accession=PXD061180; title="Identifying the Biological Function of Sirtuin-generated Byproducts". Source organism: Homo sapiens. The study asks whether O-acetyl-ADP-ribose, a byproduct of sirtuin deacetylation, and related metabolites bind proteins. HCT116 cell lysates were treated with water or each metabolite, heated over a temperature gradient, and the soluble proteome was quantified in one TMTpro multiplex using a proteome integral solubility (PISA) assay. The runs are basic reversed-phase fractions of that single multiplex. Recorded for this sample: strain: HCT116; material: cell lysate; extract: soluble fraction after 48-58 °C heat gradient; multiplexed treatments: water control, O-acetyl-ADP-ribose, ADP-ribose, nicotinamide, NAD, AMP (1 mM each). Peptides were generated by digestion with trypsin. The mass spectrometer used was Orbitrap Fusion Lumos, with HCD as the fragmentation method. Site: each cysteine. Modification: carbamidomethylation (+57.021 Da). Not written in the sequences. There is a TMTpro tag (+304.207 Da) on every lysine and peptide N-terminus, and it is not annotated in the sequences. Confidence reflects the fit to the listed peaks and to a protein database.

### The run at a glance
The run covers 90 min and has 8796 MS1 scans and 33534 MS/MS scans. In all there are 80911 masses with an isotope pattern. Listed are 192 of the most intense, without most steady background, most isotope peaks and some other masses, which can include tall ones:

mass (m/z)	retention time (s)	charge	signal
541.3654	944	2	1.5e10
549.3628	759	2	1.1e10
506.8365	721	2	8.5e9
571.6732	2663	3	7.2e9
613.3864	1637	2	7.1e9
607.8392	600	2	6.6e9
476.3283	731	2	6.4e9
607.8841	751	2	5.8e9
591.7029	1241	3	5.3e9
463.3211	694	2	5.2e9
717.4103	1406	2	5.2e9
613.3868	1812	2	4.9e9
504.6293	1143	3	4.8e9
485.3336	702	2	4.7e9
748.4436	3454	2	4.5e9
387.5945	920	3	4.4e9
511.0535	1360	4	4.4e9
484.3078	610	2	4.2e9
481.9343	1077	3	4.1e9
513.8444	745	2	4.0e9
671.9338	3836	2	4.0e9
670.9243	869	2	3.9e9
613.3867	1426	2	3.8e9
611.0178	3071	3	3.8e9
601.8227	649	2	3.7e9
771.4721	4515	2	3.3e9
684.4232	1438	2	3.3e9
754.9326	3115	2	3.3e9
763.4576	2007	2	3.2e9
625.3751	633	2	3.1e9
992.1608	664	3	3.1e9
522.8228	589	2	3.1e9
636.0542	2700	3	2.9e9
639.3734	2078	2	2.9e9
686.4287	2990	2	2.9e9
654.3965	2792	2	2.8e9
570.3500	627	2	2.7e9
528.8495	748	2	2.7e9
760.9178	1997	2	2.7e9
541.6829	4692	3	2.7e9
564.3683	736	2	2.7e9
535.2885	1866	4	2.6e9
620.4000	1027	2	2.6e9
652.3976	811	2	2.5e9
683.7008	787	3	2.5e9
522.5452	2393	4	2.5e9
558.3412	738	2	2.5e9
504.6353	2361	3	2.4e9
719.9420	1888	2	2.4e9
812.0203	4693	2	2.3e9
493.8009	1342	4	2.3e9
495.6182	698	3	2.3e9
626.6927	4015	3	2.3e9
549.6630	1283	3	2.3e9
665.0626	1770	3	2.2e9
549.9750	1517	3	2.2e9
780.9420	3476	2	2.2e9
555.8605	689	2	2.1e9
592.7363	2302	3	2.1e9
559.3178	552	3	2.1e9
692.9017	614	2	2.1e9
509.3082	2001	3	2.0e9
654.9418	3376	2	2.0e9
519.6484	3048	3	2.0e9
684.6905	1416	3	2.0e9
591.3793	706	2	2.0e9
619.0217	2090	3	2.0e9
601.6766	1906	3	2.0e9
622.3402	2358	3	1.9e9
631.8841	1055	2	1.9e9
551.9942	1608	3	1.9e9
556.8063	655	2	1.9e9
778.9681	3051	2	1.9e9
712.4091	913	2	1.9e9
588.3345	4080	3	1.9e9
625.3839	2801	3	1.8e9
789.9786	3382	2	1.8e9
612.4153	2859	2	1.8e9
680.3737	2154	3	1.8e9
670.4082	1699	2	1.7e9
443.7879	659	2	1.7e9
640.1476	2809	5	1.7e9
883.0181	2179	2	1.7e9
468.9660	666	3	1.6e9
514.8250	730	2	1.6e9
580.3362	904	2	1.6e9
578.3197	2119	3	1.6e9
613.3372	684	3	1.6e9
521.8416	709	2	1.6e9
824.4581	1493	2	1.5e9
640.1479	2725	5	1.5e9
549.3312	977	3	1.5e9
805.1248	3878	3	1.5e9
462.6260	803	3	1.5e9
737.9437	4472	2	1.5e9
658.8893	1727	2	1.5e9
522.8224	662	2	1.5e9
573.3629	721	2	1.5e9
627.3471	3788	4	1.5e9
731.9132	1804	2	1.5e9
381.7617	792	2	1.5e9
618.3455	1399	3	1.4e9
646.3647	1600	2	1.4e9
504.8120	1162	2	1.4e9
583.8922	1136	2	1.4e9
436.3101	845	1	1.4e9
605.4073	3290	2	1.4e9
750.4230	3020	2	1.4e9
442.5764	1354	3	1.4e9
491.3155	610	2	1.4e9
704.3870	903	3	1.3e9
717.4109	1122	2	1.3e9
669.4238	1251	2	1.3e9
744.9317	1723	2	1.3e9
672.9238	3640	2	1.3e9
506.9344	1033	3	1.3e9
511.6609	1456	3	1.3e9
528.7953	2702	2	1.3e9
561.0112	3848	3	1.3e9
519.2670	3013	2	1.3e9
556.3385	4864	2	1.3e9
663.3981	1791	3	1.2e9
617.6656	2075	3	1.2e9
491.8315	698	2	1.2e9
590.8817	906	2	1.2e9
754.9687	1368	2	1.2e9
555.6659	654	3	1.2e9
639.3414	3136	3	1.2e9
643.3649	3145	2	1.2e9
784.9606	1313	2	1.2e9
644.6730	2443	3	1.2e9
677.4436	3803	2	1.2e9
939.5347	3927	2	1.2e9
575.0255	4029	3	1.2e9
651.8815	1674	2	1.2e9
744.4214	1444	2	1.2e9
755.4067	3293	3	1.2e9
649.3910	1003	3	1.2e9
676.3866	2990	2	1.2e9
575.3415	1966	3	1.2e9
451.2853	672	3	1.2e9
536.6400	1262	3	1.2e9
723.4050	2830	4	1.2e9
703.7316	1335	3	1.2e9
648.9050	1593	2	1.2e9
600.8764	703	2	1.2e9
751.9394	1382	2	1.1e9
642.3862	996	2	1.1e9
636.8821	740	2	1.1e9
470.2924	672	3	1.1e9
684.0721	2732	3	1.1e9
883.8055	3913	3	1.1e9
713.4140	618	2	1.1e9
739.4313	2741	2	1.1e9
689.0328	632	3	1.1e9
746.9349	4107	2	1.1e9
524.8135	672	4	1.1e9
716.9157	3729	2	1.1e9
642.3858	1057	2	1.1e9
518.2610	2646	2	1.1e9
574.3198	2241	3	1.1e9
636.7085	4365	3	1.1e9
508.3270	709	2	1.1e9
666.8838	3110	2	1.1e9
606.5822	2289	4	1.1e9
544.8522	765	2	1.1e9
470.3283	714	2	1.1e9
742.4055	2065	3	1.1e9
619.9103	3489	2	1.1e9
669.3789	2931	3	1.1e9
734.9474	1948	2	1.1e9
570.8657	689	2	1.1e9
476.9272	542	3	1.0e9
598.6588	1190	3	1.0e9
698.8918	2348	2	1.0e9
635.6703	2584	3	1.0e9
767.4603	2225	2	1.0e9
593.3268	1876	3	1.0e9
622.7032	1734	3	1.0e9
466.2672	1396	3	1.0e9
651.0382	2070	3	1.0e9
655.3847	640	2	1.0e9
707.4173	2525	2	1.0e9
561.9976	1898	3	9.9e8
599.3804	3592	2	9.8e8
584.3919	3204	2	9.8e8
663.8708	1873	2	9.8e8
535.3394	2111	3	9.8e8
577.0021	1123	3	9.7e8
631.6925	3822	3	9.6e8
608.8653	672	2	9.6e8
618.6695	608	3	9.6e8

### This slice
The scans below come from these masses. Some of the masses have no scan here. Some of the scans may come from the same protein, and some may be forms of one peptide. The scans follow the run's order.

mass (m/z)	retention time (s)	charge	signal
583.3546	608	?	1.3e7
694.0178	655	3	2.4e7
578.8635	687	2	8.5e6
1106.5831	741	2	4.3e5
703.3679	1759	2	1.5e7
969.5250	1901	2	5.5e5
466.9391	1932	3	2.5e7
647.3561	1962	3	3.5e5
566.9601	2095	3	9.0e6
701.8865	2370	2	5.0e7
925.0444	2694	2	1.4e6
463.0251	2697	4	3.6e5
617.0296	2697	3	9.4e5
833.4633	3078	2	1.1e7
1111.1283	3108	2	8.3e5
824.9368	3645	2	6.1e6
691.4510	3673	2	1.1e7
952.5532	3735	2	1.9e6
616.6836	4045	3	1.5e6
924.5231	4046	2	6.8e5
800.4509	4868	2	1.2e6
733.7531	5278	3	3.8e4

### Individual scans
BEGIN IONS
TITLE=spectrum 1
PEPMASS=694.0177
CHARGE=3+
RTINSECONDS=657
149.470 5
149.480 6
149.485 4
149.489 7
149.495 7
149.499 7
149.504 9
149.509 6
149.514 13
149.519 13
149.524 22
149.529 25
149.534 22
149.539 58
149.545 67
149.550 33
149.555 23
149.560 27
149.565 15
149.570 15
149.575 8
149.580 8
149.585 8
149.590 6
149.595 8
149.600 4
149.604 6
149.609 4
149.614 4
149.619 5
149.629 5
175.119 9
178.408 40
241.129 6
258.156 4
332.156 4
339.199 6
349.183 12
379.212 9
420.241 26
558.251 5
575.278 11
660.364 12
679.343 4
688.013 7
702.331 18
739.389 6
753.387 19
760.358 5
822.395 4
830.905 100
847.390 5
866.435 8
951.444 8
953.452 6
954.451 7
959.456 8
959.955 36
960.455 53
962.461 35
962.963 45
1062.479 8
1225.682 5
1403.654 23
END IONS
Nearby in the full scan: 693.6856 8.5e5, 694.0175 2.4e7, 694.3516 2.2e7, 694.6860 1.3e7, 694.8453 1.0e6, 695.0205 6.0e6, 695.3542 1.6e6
What each peak is:
175.119  y1 +R
349.183  y3 +SS
575.278  y5 +PE
760.358  y7 +GQ
847.390  y8 +S
1062.479  y10 +TN
1403.654  y13 +PPF
702.331  y13(2+)
830.905  y15(2+) +TR
420.241  b1 +D
339.199  b3(2+) +TR
753.387  b11(2+)
866.435  b13(2+) +PE
332.156  y3-NH3
558.251  y5-NH3
822.395  y15-NH3(2+)
660.364  b3-NH3
379.212  b4-NH3(2+)
688.013  precursor-H2O(3+)
Assignment: DTRPPFTNSGQPESSR (confidence 0.99)

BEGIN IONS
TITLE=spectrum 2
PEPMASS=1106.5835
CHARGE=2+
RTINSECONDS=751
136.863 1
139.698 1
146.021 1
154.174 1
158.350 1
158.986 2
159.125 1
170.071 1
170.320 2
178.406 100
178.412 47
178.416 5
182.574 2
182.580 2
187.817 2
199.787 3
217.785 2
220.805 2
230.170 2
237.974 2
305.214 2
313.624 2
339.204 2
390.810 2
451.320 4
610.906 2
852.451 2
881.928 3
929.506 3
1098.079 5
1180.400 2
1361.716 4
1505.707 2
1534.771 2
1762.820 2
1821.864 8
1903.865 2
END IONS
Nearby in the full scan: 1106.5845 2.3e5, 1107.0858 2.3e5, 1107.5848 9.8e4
What each peak is: no assignments
Assignment: unknown

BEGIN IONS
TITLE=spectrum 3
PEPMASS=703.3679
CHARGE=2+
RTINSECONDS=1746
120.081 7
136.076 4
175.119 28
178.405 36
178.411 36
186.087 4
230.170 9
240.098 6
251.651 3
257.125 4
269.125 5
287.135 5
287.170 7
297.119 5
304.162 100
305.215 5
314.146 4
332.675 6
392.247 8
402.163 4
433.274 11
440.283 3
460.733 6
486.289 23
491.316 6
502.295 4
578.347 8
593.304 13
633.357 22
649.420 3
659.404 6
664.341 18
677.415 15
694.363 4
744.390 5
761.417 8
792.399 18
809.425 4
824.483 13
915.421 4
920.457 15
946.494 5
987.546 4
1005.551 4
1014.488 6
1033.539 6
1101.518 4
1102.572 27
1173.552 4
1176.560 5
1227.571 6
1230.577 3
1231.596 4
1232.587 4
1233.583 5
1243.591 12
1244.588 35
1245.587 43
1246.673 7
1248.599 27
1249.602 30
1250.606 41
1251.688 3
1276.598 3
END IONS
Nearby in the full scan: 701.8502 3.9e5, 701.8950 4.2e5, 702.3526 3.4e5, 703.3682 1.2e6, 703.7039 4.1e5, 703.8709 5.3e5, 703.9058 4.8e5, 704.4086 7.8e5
What each peak is:
175.119  y1 +R
304.162  y2 +E
915.421  y7
1014.488  y8 +V
392.247  b1 +S
491.316  b2 +V
578.347  b3 +S
677.415  b4 +V
824.483  b5 +F
987.546  b6 +Y
1102.572  b7 +D
287.135  y2-NH3
402.163  y3-NH3
659.404  b4-H2O
649.420  a4
694.363  precursor-H2O(2+)
120.081  Imm-F
136.076  Imm-Y
305.215  cleaved tag
Assignment: SVSVFYDER (confidence 0.99)

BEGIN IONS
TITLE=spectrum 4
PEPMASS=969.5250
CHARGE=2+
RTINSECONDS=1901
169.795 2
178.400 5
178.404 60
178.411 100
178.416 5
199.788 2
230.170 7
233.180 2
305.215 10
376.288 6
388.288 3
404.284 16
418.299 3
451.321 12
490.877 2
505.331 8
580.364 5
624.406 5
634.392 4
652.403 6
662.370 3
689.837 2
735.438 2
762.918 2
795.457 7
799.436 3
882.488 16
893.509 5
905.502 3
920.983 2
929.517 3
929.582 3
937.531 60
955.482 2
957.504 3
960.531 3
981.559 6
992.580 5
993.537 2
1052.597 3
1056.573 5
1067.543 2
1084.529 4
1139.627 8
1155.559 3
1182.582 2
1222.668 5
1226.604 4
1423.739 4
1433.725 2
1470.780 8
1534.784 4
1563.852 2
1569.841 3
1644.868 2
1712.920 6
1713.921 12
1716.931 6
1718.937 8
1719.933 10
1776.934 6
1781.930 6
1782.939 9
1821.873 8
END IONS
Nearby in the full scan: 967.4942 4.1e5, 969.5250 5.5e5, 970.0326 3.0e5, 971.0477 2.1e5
What each peak is:
451.321  y1 +K
580.364  y2 +E
795.457  y4 +SQ
882.488  y5 +S
981.559  y6 +V
1052.597  y7 +A
1139.627  y8 +S
1433.725  y10 +FM[Oxidation]
1534.784  y11 +T
404.284  b1 +V
505.331  b2 +T
652.403  b3 +F
799.436  b4 +M[Oxidation]
957.504  b6 +SA
1056.573  b7 +V
1222.668  y9-CH4SO
1470.780  y11-CH4SO
634.392  b3-H2O
735.438  b4-CH4SO
893.509  b6-CH4SO
992.580  b7-CH4SO
1423.739  b11-CH4SO
376.288  a1
624.406  a3
929.517  a6
937.531  precursor-CH4SO(2+)
960.531  precursor-H2O(2+)
305.215  cleaved tag
Assignment: VTFM[Oxidation]SAVSSQEK (confidence 0.99)

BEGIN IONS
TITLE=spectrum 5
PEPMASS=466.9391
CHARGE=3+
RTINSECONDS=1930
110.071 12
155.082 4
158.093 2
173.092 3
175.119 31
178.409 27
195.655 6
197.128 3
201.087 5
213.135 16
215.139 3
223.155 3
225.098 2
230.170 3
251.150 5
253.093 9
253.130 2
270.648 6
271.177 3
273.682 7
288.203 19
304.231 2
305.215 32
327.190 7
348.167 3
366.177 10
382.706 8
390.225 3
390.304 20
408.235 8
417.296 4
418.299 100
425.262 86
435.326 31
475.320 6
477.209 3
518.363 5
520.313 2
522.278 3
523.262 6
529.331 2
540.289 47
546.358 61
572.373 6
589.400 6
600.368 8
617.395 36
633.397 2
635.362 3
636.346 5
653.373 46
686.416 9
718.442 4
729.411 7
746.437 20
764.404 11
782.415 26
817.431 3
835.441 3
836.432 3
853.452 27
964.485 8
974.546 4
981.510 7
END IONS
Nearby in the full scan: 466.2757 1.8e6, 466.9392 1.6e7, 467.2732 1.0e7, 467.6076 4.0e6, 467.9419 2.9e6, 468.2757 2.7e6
What each peak is:
175.119  y1 +R
288.203  y2 +L
425.262  y3 +H
213.135  y3(2+)
540.289  y4 +D
270.648  y4(2+)
653.373  y5 +L
327.190  y5(2+)
782.415  y6 +E
853.452  y7 +A
981.510  y8 +Q
418.299  b1 +L
546.358  b2 +Q
617.395  b3 +A
746.437  b4 +E
974.546  b6 +LD
158.093  y1-NH3
271.177  y2-NH3
408.235  y3-NH3
522.278  y4-H2O
523.262  y4-NH3
635.362  y5-H2O
636.346  y5-NH3
764.404  y6-H2O
382.706  y6-H2O(2+)
835.441  y7-H2O
836.432  y7-NH3
964.485  y8-NH3
529.331  b2-NH3
600.368  b3-NH3
729.411  b4-NH3
390.304  a1
518.363  a2
589.400  a3
718.442  a4
173.092  AE-CO internal
201.087  AE internal
223.155  HL-CO internal
225.098  DH-CO internal
251.150  HL internal
253.093  DH internal
366.177  LDH internal
110.071  Imm-H
305.215  cleaved tag
Assignment: LQAELDHLR (confidence 0.99)

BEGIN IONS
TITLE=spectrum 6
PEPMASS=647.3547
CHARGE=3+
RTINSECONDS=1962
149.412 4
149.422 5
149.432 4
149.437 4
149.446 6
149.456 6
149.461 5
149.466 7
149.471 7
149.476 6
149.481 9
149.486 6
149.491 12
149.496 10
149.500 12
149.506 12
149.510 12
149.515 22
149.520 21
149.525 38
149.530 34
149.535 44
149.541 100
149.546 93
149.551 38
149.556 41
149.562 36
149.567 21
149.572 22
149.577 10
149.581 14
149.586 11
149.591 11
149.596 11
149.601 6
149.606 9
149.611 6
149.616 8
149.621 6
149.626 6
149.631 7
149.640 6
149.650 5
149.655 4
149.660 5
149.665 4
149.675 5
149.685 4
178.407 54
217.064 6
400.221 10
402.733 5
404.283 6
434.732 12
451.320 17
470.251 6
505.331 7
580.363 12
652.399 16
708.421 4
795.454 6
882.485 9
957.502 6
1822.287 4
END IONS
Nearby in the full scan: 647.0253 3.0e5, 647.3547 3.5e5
What each peak is:
451.320  y1 +K
580.363  y2 +E
708.421  y3 +Q
795.454  y4 +S
882.485  y5 +S
404.283  b1 +V
505.331  b2 +T
652.399  b3 +F
957.502  b6 +M[Oxidation]SA
Assignment: VTFM[Oxidation]SAVSSQEK selected as M+2 (confidence 0.90)

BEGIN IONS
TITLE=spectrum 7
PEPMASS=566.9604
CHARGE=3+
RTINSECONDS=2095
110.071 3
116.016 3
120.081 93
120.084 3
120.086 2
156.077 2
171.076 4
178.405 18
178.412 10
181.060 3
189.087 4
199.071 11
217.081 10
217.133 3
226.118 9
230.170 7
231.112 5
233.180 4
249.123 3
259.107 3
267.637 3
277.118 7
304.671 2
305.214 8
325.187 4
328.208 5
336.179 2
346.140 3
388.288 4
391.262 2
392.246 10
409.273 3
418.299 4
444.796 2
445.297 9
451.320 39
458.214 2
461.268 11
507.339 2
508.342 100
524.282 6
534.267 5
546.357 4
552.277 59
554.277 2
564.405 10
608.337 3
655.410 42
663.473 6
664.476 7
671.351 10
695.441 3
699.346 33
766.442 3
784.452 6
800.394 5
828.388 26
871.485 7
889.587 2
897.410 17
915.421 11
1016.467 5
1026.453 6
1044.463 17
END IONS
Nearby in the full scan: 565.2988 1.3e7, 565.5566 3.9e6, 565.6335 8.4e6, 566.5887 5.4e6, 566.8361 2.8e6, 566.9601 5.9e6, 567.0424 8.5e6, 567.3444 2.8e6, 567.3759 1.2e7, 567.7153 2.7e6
What each peak is:
451.320  y1 +K
508.342  y2 +G
655.410  y3 +F
328.208  y3(2+)
784.452  y4 +E
392.246  b1 +S
915.421  b5
1044.463  b6 +E
766.442  y4-H2O
897.410  b5-H2O
1026.453  b6-H2O
1016.467  a6
249.123  EF-CO internal
259.107  EF-H2O internal
277.118  EF internal
120.081  Imm-F
305.214  cleaved tag
Assignment: SYECAEFGK (confidence 0.75); else anything else (confidence 0.25)

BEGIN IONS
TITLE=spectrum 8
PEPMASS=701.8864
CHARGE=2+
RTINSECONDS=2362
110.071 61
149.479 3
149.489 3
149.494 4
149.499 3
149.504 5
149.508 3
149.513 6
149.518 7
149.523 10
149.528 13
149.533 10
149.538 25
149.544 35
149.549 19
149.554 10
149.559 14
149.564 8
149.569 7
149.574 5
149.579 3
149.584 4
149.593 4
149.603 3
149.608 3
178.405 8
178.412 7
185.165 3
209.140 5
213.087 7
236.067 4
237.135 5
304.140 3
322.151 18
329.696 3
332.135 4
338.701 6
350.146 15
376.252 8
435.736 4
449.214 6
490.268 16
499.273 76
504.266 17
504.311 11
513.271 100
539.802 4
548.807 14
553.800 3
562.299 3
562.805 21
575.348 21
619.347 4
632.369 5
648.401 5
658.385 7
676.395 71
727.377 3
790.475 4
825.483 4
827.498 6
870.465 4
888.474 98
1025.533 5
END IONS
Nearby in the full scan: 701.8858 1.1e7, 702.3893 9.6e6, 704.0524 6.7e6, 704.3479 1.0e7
What each peak is:
727.377  y6
376.252  b1 +A
504.311  b2 +Q
575.348  b3 +A
676.395  b4 +T
888.474  b6 +PD
1025.533  b7 +H
513.271  b7(2+)
562.805  b8(2+) +V
619.347  b9(2+) +L
658.385  b4-H2O
870.465  b6-H2O
504.266  b7-H2O(2+)
553.800  b8-H2O(2+)
648.401  a4
209.140  HV-CO internal
213.087  PD internal
237.135  HV internal
350.146  PDH internal
449.214  PDHV internal
562.299  PDHVL internal
110.071  Imm-H
Assignment: AQATPDHVLF (confidence 0.99)

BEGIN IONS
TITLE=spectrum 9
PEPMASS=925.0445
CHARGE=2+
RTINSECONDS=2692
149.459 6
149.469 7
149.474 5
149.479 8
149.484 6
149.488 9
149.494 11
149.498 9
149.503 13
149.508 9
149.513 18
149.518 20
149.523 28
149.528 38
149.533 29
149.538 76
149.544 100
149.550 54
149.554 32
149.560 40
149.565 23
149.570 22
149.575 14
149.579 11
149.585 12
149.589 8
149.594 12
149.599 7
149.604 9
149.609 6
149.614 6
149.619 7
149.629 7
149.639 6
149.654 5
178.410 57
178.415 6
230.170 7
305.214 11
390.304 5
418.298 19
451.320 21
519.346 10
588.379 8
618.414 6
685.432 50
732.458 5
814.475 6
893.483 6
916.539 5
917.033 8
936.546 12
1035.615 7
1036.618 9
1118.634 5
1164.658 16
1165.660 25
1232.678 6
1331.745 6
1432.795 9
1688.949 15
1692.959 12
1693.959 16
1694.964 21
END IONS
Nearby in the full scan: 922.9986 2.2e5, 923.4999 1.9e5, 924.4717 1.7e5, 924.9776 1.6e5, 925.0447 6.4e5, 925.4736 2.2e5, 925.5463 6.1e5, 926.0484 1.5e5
What each peak is:
451.320  y1 +K
588.379  y2 +H
685.432  y3 +P
814.475  y4 +E
418.298  b1 +L
519.346  b2 +T
618.414  b3 +V
732.458  b4 +N
936.546  b6 +GF
1035.615  b7 +V
1164.658  b8 +E
390.304  a1
916.539  precursor-NH3(2+)
305.214  cleaved tag
917.033  precursor-NH3(2+) M+1
1036.618  b7 M+1
Assignment: LTVNGFVEPHK (confidence 0.99)

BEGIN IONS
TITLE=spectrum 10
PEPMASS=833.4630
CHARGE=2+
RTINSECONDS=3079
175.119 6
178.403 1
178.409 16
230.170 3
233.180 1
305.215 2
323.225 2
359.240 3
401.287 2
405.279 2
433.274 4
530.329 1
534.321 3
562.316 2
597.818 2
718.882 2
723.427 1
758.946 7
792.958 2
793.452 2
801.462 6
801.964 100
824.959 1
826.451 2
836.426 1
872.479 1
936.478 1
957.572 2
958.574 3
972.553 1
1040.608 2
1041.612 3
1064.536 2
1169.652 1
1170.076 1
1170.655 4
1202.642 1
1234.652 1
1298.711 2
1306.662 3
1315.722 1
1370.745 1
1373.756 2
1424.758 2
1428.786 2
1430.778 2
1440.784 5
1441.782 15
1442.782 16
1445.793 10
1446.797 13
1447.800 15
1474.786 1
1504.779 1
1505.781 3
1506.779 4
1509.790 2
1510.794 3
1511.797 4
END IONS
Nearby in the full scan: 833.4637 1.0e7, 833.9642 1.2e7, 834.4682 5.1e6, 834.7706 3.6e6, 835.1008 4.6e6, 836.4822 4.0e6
What each peak is:
175.119  y1 +R
401.287  y3 +LI
530.329  y4 +E
957.572  y9
433.274  b1 +Q
562.316  b2 +E
936.478  b6
1040.608  y10-CH4SO
1169.652  y11-CH4SO
872.479  b6-CH4SO
1474.786  b11-NH3
405.279  a1
534.321  a2
801.462  precursor-CH4SO(2+)
305.215  cleaved tag
Assignment: QEM[Oxidation]GGIVTELIR (confidence 0.90)

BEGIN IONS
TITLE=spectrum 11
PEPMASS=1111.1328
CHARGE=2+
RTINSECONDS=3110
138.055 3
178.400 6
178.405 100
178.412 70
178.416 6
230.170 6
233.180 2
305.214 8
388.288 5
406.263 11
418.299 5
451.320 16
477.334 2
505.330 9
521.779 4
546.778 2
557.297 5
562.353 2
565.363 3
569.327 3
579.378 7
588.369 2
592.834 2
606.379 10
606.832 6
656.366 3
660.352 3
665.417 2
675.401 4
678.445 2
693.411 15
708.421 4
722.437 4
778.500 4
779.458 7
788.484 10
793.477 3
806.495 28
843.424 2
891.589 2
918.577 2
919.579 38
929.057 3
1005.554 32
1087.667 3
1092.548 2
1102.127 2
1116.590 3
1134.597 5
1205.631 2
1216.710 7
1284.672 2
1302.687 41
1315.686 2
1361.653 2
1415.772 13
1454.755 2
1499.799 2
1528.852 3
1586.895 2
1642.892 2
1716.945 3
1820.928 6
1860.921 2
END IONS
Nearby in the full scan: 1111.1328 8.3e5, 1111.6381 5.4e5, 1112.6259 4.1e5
What each peak is:
451.320  y1 +K
579.378  y2 +Q
708.421  y3 +E
779.458  y4 +A
1005.554  y6 +PE
1134.597  y7 +E
1205.631  y8 +A
1302.687  y9 +P
1415.772  y10 +L
1528.852  y11 +I
1716.945  y13 +TS
406.263  b1 +T
505.330  b2 +V
606.379  b3 +T
693.411  b4 +S
806.495  b5 +I
919.579  b6 +L
1087.667  b8 +PA
1216.710  b9 +E
1642.892  b13
562.353  y2-NH3
1116.590  y7-H2O
1284.672  y9-H2O
588.369  b3-H2O
675.401  b4-H2O
788.484  b5-H2O
477.334  a2
665.417  a4
778.500  a5
891.589  a6
1102.127  precursor-H2O(2+)
305.214  cleaved tag
Assignment: TVTSILPAEPEAEQK (confidence 0.99)

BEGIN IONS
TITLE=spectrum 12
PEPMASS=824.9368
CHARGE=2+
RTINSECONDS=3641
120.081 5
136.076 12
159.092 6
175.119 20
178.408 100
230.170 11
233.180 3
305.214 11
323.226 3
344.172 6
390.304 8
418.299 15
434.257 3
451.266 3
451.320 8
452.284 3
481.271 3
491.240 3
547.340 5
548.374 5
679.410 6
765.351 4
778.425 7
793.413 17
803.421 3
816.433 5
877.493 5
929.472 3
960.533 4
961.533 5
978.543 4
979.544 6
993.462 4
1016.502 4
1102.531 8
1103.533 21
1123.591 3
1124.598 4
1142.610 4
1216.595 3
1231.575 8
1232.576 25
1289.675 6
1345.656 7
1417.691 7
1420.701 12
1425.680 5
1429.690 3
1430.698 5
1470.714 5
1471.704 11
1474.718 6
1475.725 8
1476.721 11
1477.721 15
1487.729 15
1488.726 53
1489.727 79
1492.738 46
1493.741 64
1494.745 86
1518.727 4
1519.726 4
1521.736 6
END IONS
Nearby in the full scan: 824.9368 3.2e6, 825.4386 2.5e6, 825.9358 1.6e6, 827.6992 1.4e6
What each peak is:
175.119  y1 +R
1102.531  y9
1231.575  y10 +E
418.299  b1 +I
547.340  b2 +E
778.425  b5 +SSG
877.493  b6 +V
978.543  b7 +T
344.172  y2-NH3
491.240  y3-NH3
960.533  b7-H2O
1123.591  b8-H2O
390.304  a1
120.081  Imm-F
136.076  Imm-Y
159.092  Imm-W
305.214  cleaved tag
1124.598  b8-H2O M+1
Assignment: IESSGVTYFWR (confidence 0.90)

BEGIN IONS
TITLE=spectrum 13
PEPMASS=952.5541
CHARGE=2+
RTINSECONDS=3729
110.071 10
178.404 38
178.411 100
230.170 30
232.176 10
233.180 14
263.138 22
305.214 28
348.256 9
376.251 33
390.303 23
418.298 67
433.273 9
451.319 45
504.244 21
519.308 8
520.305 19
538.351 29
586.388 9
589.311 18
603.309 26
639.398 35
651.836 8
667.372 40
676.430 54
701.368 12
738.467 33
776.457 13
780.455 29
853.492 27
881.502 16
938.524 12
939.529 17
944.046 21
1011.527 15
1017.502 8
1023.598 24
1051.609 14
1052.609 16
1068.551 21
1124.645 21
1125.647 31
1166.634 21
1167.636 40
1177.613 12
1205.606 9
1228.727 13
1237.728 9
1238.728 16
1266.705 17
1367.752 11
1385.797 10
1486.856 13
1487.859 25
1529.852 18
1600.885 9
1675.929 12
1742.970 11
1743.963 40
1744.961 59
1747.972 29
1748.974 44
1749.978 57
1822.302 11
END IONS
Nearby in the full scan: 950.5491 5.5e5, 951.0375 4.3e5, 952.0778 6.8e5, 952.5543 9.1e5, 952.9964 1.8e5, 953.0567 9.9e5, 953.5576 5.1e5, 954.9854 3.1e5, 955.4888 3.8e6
What each peak is:
451.319  y1 +K
538.351  y2 +S
639.398  y3 +T
738.467  y4 +V
853.492  y5 +D
1023.598  y7 +GI
1124.645  y8 +T
1237.728  y9 +I
376.251  b1 +A
433.273  b2 +G
520.305  b3 +S
667.372  b4 +F
780.455  b5 +I
881.502  b6 +T
938.524  b7 +G
1051.609  b8 +I
1166.634  b9 +D
348.256  a1
944.046  precursor-NH3(2+)
305.214  cleaved tag
1052.609  b8 M+1
Assignment: AGSFITGIDVTSK (confidence 0.99)

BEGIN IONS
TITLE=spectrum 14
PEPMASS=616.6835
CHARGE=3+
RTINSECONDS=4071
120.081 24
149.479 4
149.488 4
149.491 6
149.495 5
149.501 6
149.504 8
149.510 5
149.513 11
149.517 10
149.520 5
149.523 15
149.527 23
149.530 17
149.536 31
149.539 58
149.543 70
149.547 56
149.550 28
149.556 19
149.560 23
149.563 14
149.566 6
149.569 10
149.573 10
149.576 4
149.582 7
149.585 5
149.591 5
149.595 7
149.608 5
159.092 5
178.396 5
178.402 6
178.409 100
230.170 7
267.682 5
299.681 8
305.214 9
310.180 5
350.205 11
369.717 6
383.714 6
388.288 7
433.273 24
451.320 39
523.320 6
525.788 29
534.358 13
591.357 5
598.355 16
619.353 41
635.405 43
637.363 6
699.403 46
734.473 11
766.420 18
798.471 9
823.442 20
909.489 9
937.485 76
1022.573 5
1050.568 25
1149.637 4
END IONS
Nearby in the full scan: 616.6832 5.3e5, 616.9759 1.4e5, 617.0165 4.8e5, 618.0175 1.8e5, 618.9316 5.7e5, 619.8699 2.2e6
What each peak is:
451.320  y1 +K
598.355  y2 +M[Oxidation]
299.681  y2(2+)
699.403  y3 +T
350.205  y3(2+)
798.471  y4 +V
433.273  b1 +Q
619.353  b2 +W
766.420  b3 +F
823.442  b4 +G
937.485  b5 +N
1050.568  b6 +L
1149.637  b7 +V
534.358  y2-CH4SO
267.682  y2-CH4SO(2+)
635.405  y3-CH4SO
734.473  y4-CH4SO
591.357  a2
909.489  a5
1022.573  a6
120.081  Imm-F
159.092  Imm-W
305.214  cleaved tag
Assignment: QWFGNLVTM[Oxidation]K (confidence 0.99)

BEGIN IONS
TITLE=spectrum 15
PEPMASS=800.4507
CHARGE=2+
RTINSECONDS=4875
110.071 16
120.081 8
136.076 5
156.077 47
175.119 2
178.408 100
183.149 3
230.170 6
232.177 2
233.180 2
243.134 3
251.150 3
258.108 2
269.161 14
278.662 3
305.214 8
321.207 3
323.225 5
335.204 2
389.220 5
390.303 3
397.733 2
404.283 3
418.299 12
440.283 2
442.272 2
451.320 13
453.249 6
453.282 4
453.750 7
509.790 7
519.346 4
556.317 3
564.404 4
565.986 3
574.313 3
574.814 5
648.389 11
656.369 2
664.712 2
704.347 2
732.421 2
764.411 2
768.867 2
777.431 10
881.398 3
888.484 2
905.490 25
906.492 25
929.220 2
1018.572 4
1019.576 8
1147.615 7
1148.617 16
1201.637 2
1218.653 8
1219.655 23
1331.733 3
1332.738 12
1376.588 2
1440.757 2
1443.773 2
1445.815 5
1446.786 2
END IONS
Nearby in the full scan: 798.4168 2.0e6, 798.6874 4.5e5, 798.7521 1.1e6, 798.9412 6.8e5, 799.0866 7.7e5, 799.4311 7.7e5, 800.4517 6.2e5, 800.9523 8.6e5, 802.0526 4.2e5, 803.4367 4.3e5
What each peak is:
156.077  y1 +H
269.161  y2 +L
453.282  y4 +AL
418.299  b1 +L
519.346  b2 +T
648.389  b3 +E
777.431  b4 +E
905.490  b5 +Q
1018.572  b6 +I
1147.615  b7 +E
1218.653  b8 +A
1331.733  b9 +L
251.150  y2-H2O
1201.637  b8-NH3
390.303  a1
110.071  Imm-H
305.214  cleaved tag
906.492  b5 M+1
Assignment: LTEEQIEALLH (confidence 0.99)

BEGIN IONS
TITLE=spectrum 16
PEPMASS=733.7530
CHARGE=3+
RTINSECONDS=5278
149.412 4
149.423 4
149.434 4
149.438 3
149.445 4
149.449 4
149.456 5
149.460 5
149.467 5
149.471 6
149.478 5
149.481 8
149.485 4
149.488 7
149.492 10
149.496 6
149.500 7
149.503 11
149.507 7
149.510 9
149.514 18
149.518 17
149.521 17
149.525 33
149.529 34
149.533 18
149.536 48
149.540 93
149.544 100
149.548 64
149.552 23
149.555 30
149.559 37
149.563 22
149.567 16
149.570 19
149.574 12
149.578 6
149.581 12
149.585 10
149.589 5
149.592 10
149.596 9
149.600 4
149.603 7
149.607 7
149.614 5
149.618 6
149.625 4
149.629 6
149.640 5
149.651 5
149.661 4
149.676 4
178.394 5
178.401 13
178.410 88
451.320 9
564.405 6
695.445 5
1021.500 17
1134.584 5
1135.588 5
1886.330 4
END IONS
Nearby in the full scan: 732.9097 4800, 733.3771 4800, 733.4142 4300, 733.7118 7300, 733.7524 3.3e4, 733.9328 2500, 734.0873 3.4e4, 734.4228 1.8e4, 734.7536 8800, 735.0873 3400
What each peak is:
451.320  y1 +K
564.405  y2 +I
695.445  y3 +M
1021.500  b6
1134.584  b7 +I
1135.588  b7 M+1
Assignment: ELTDEEILASVMIK (confidence 0.90)

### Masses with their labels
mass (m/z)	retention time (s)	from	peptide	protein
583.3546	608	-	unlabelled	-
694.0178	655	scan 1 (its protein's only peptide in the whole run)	DTRPPFTNSGQPESSR	NHSL1 (rests on one peptide)
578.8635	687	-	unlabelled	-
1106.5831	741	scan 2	unlabelled	-
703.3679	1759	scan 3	SVSVFYDER	DIP2B
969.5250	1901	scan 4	VTFM[Oxidation]SAVSSQEK	LNPEP
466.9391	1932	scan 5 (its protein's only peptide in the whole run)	LQAELDHLR	GSE1 (rests on one peptide)
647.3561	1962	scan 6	VTFM[Oxidation]SAVSSQEK selected as M+2	LNPEP
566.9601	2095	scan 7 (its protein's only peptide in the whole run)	SYECAEFGK (uncertain)	ZNF585B, if the peptide is right (rests on one peptide)
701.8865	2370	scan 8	AQATPDHVLF	DIP2B
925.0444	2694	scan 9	LTVNGFVEPHK	IPO11
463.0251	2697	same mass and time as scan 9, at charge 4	LTVNGFVEPHK	IPO11
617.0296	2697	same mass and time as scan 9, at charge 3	LTVNGFVEPHK	IPO11
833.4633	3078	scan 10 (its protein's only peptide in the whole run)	QEM[Oxidation]GGIVTELIR	CD82 (rests on one peptide)
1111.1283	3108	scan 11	TVTSILPAEPEAEQK	CRCP
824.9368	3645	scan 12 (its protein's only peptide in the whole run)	IESSGVTYFWR	GTF3C4 (rests on one peptide)
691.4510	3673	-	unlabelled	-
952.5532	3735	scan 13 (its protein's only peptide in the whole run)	AGSFITGIDVTSK	NCBP3 (rests on one peptide)
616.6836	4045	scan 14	QWFGNLVTM[Oxidation]K	LNPEP
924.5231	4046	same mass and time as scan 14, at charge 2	QWFGNLVTM[Oxidation]K	LNPEP
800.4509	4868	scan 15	LTEEQIEALLH	CRCP
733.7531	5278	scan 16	ELTDEEILASVMIK	WDR44

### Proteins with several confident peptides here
- Scans 3 and 8: 2 peptides of Disco-interacting protein 2 homolog B (DIP2B, Q9P265). These scans cover residues 850-858 and 999-1008 of its 1576 residues.
- Scans 4, 6 and 14: 2 peptides of Leucyl-cystinyl aminopeptidase (LNPEP, Q9UIQ6). These scans cover residues 219-230 and 469-478 of its 1025 residues.
- Scans 11 and 15: 2 peptides of DNA-directed RNA polymerase III subunit RPC9 (CRCP, O75575). These scans cover residues 108-133 of its 148 residues.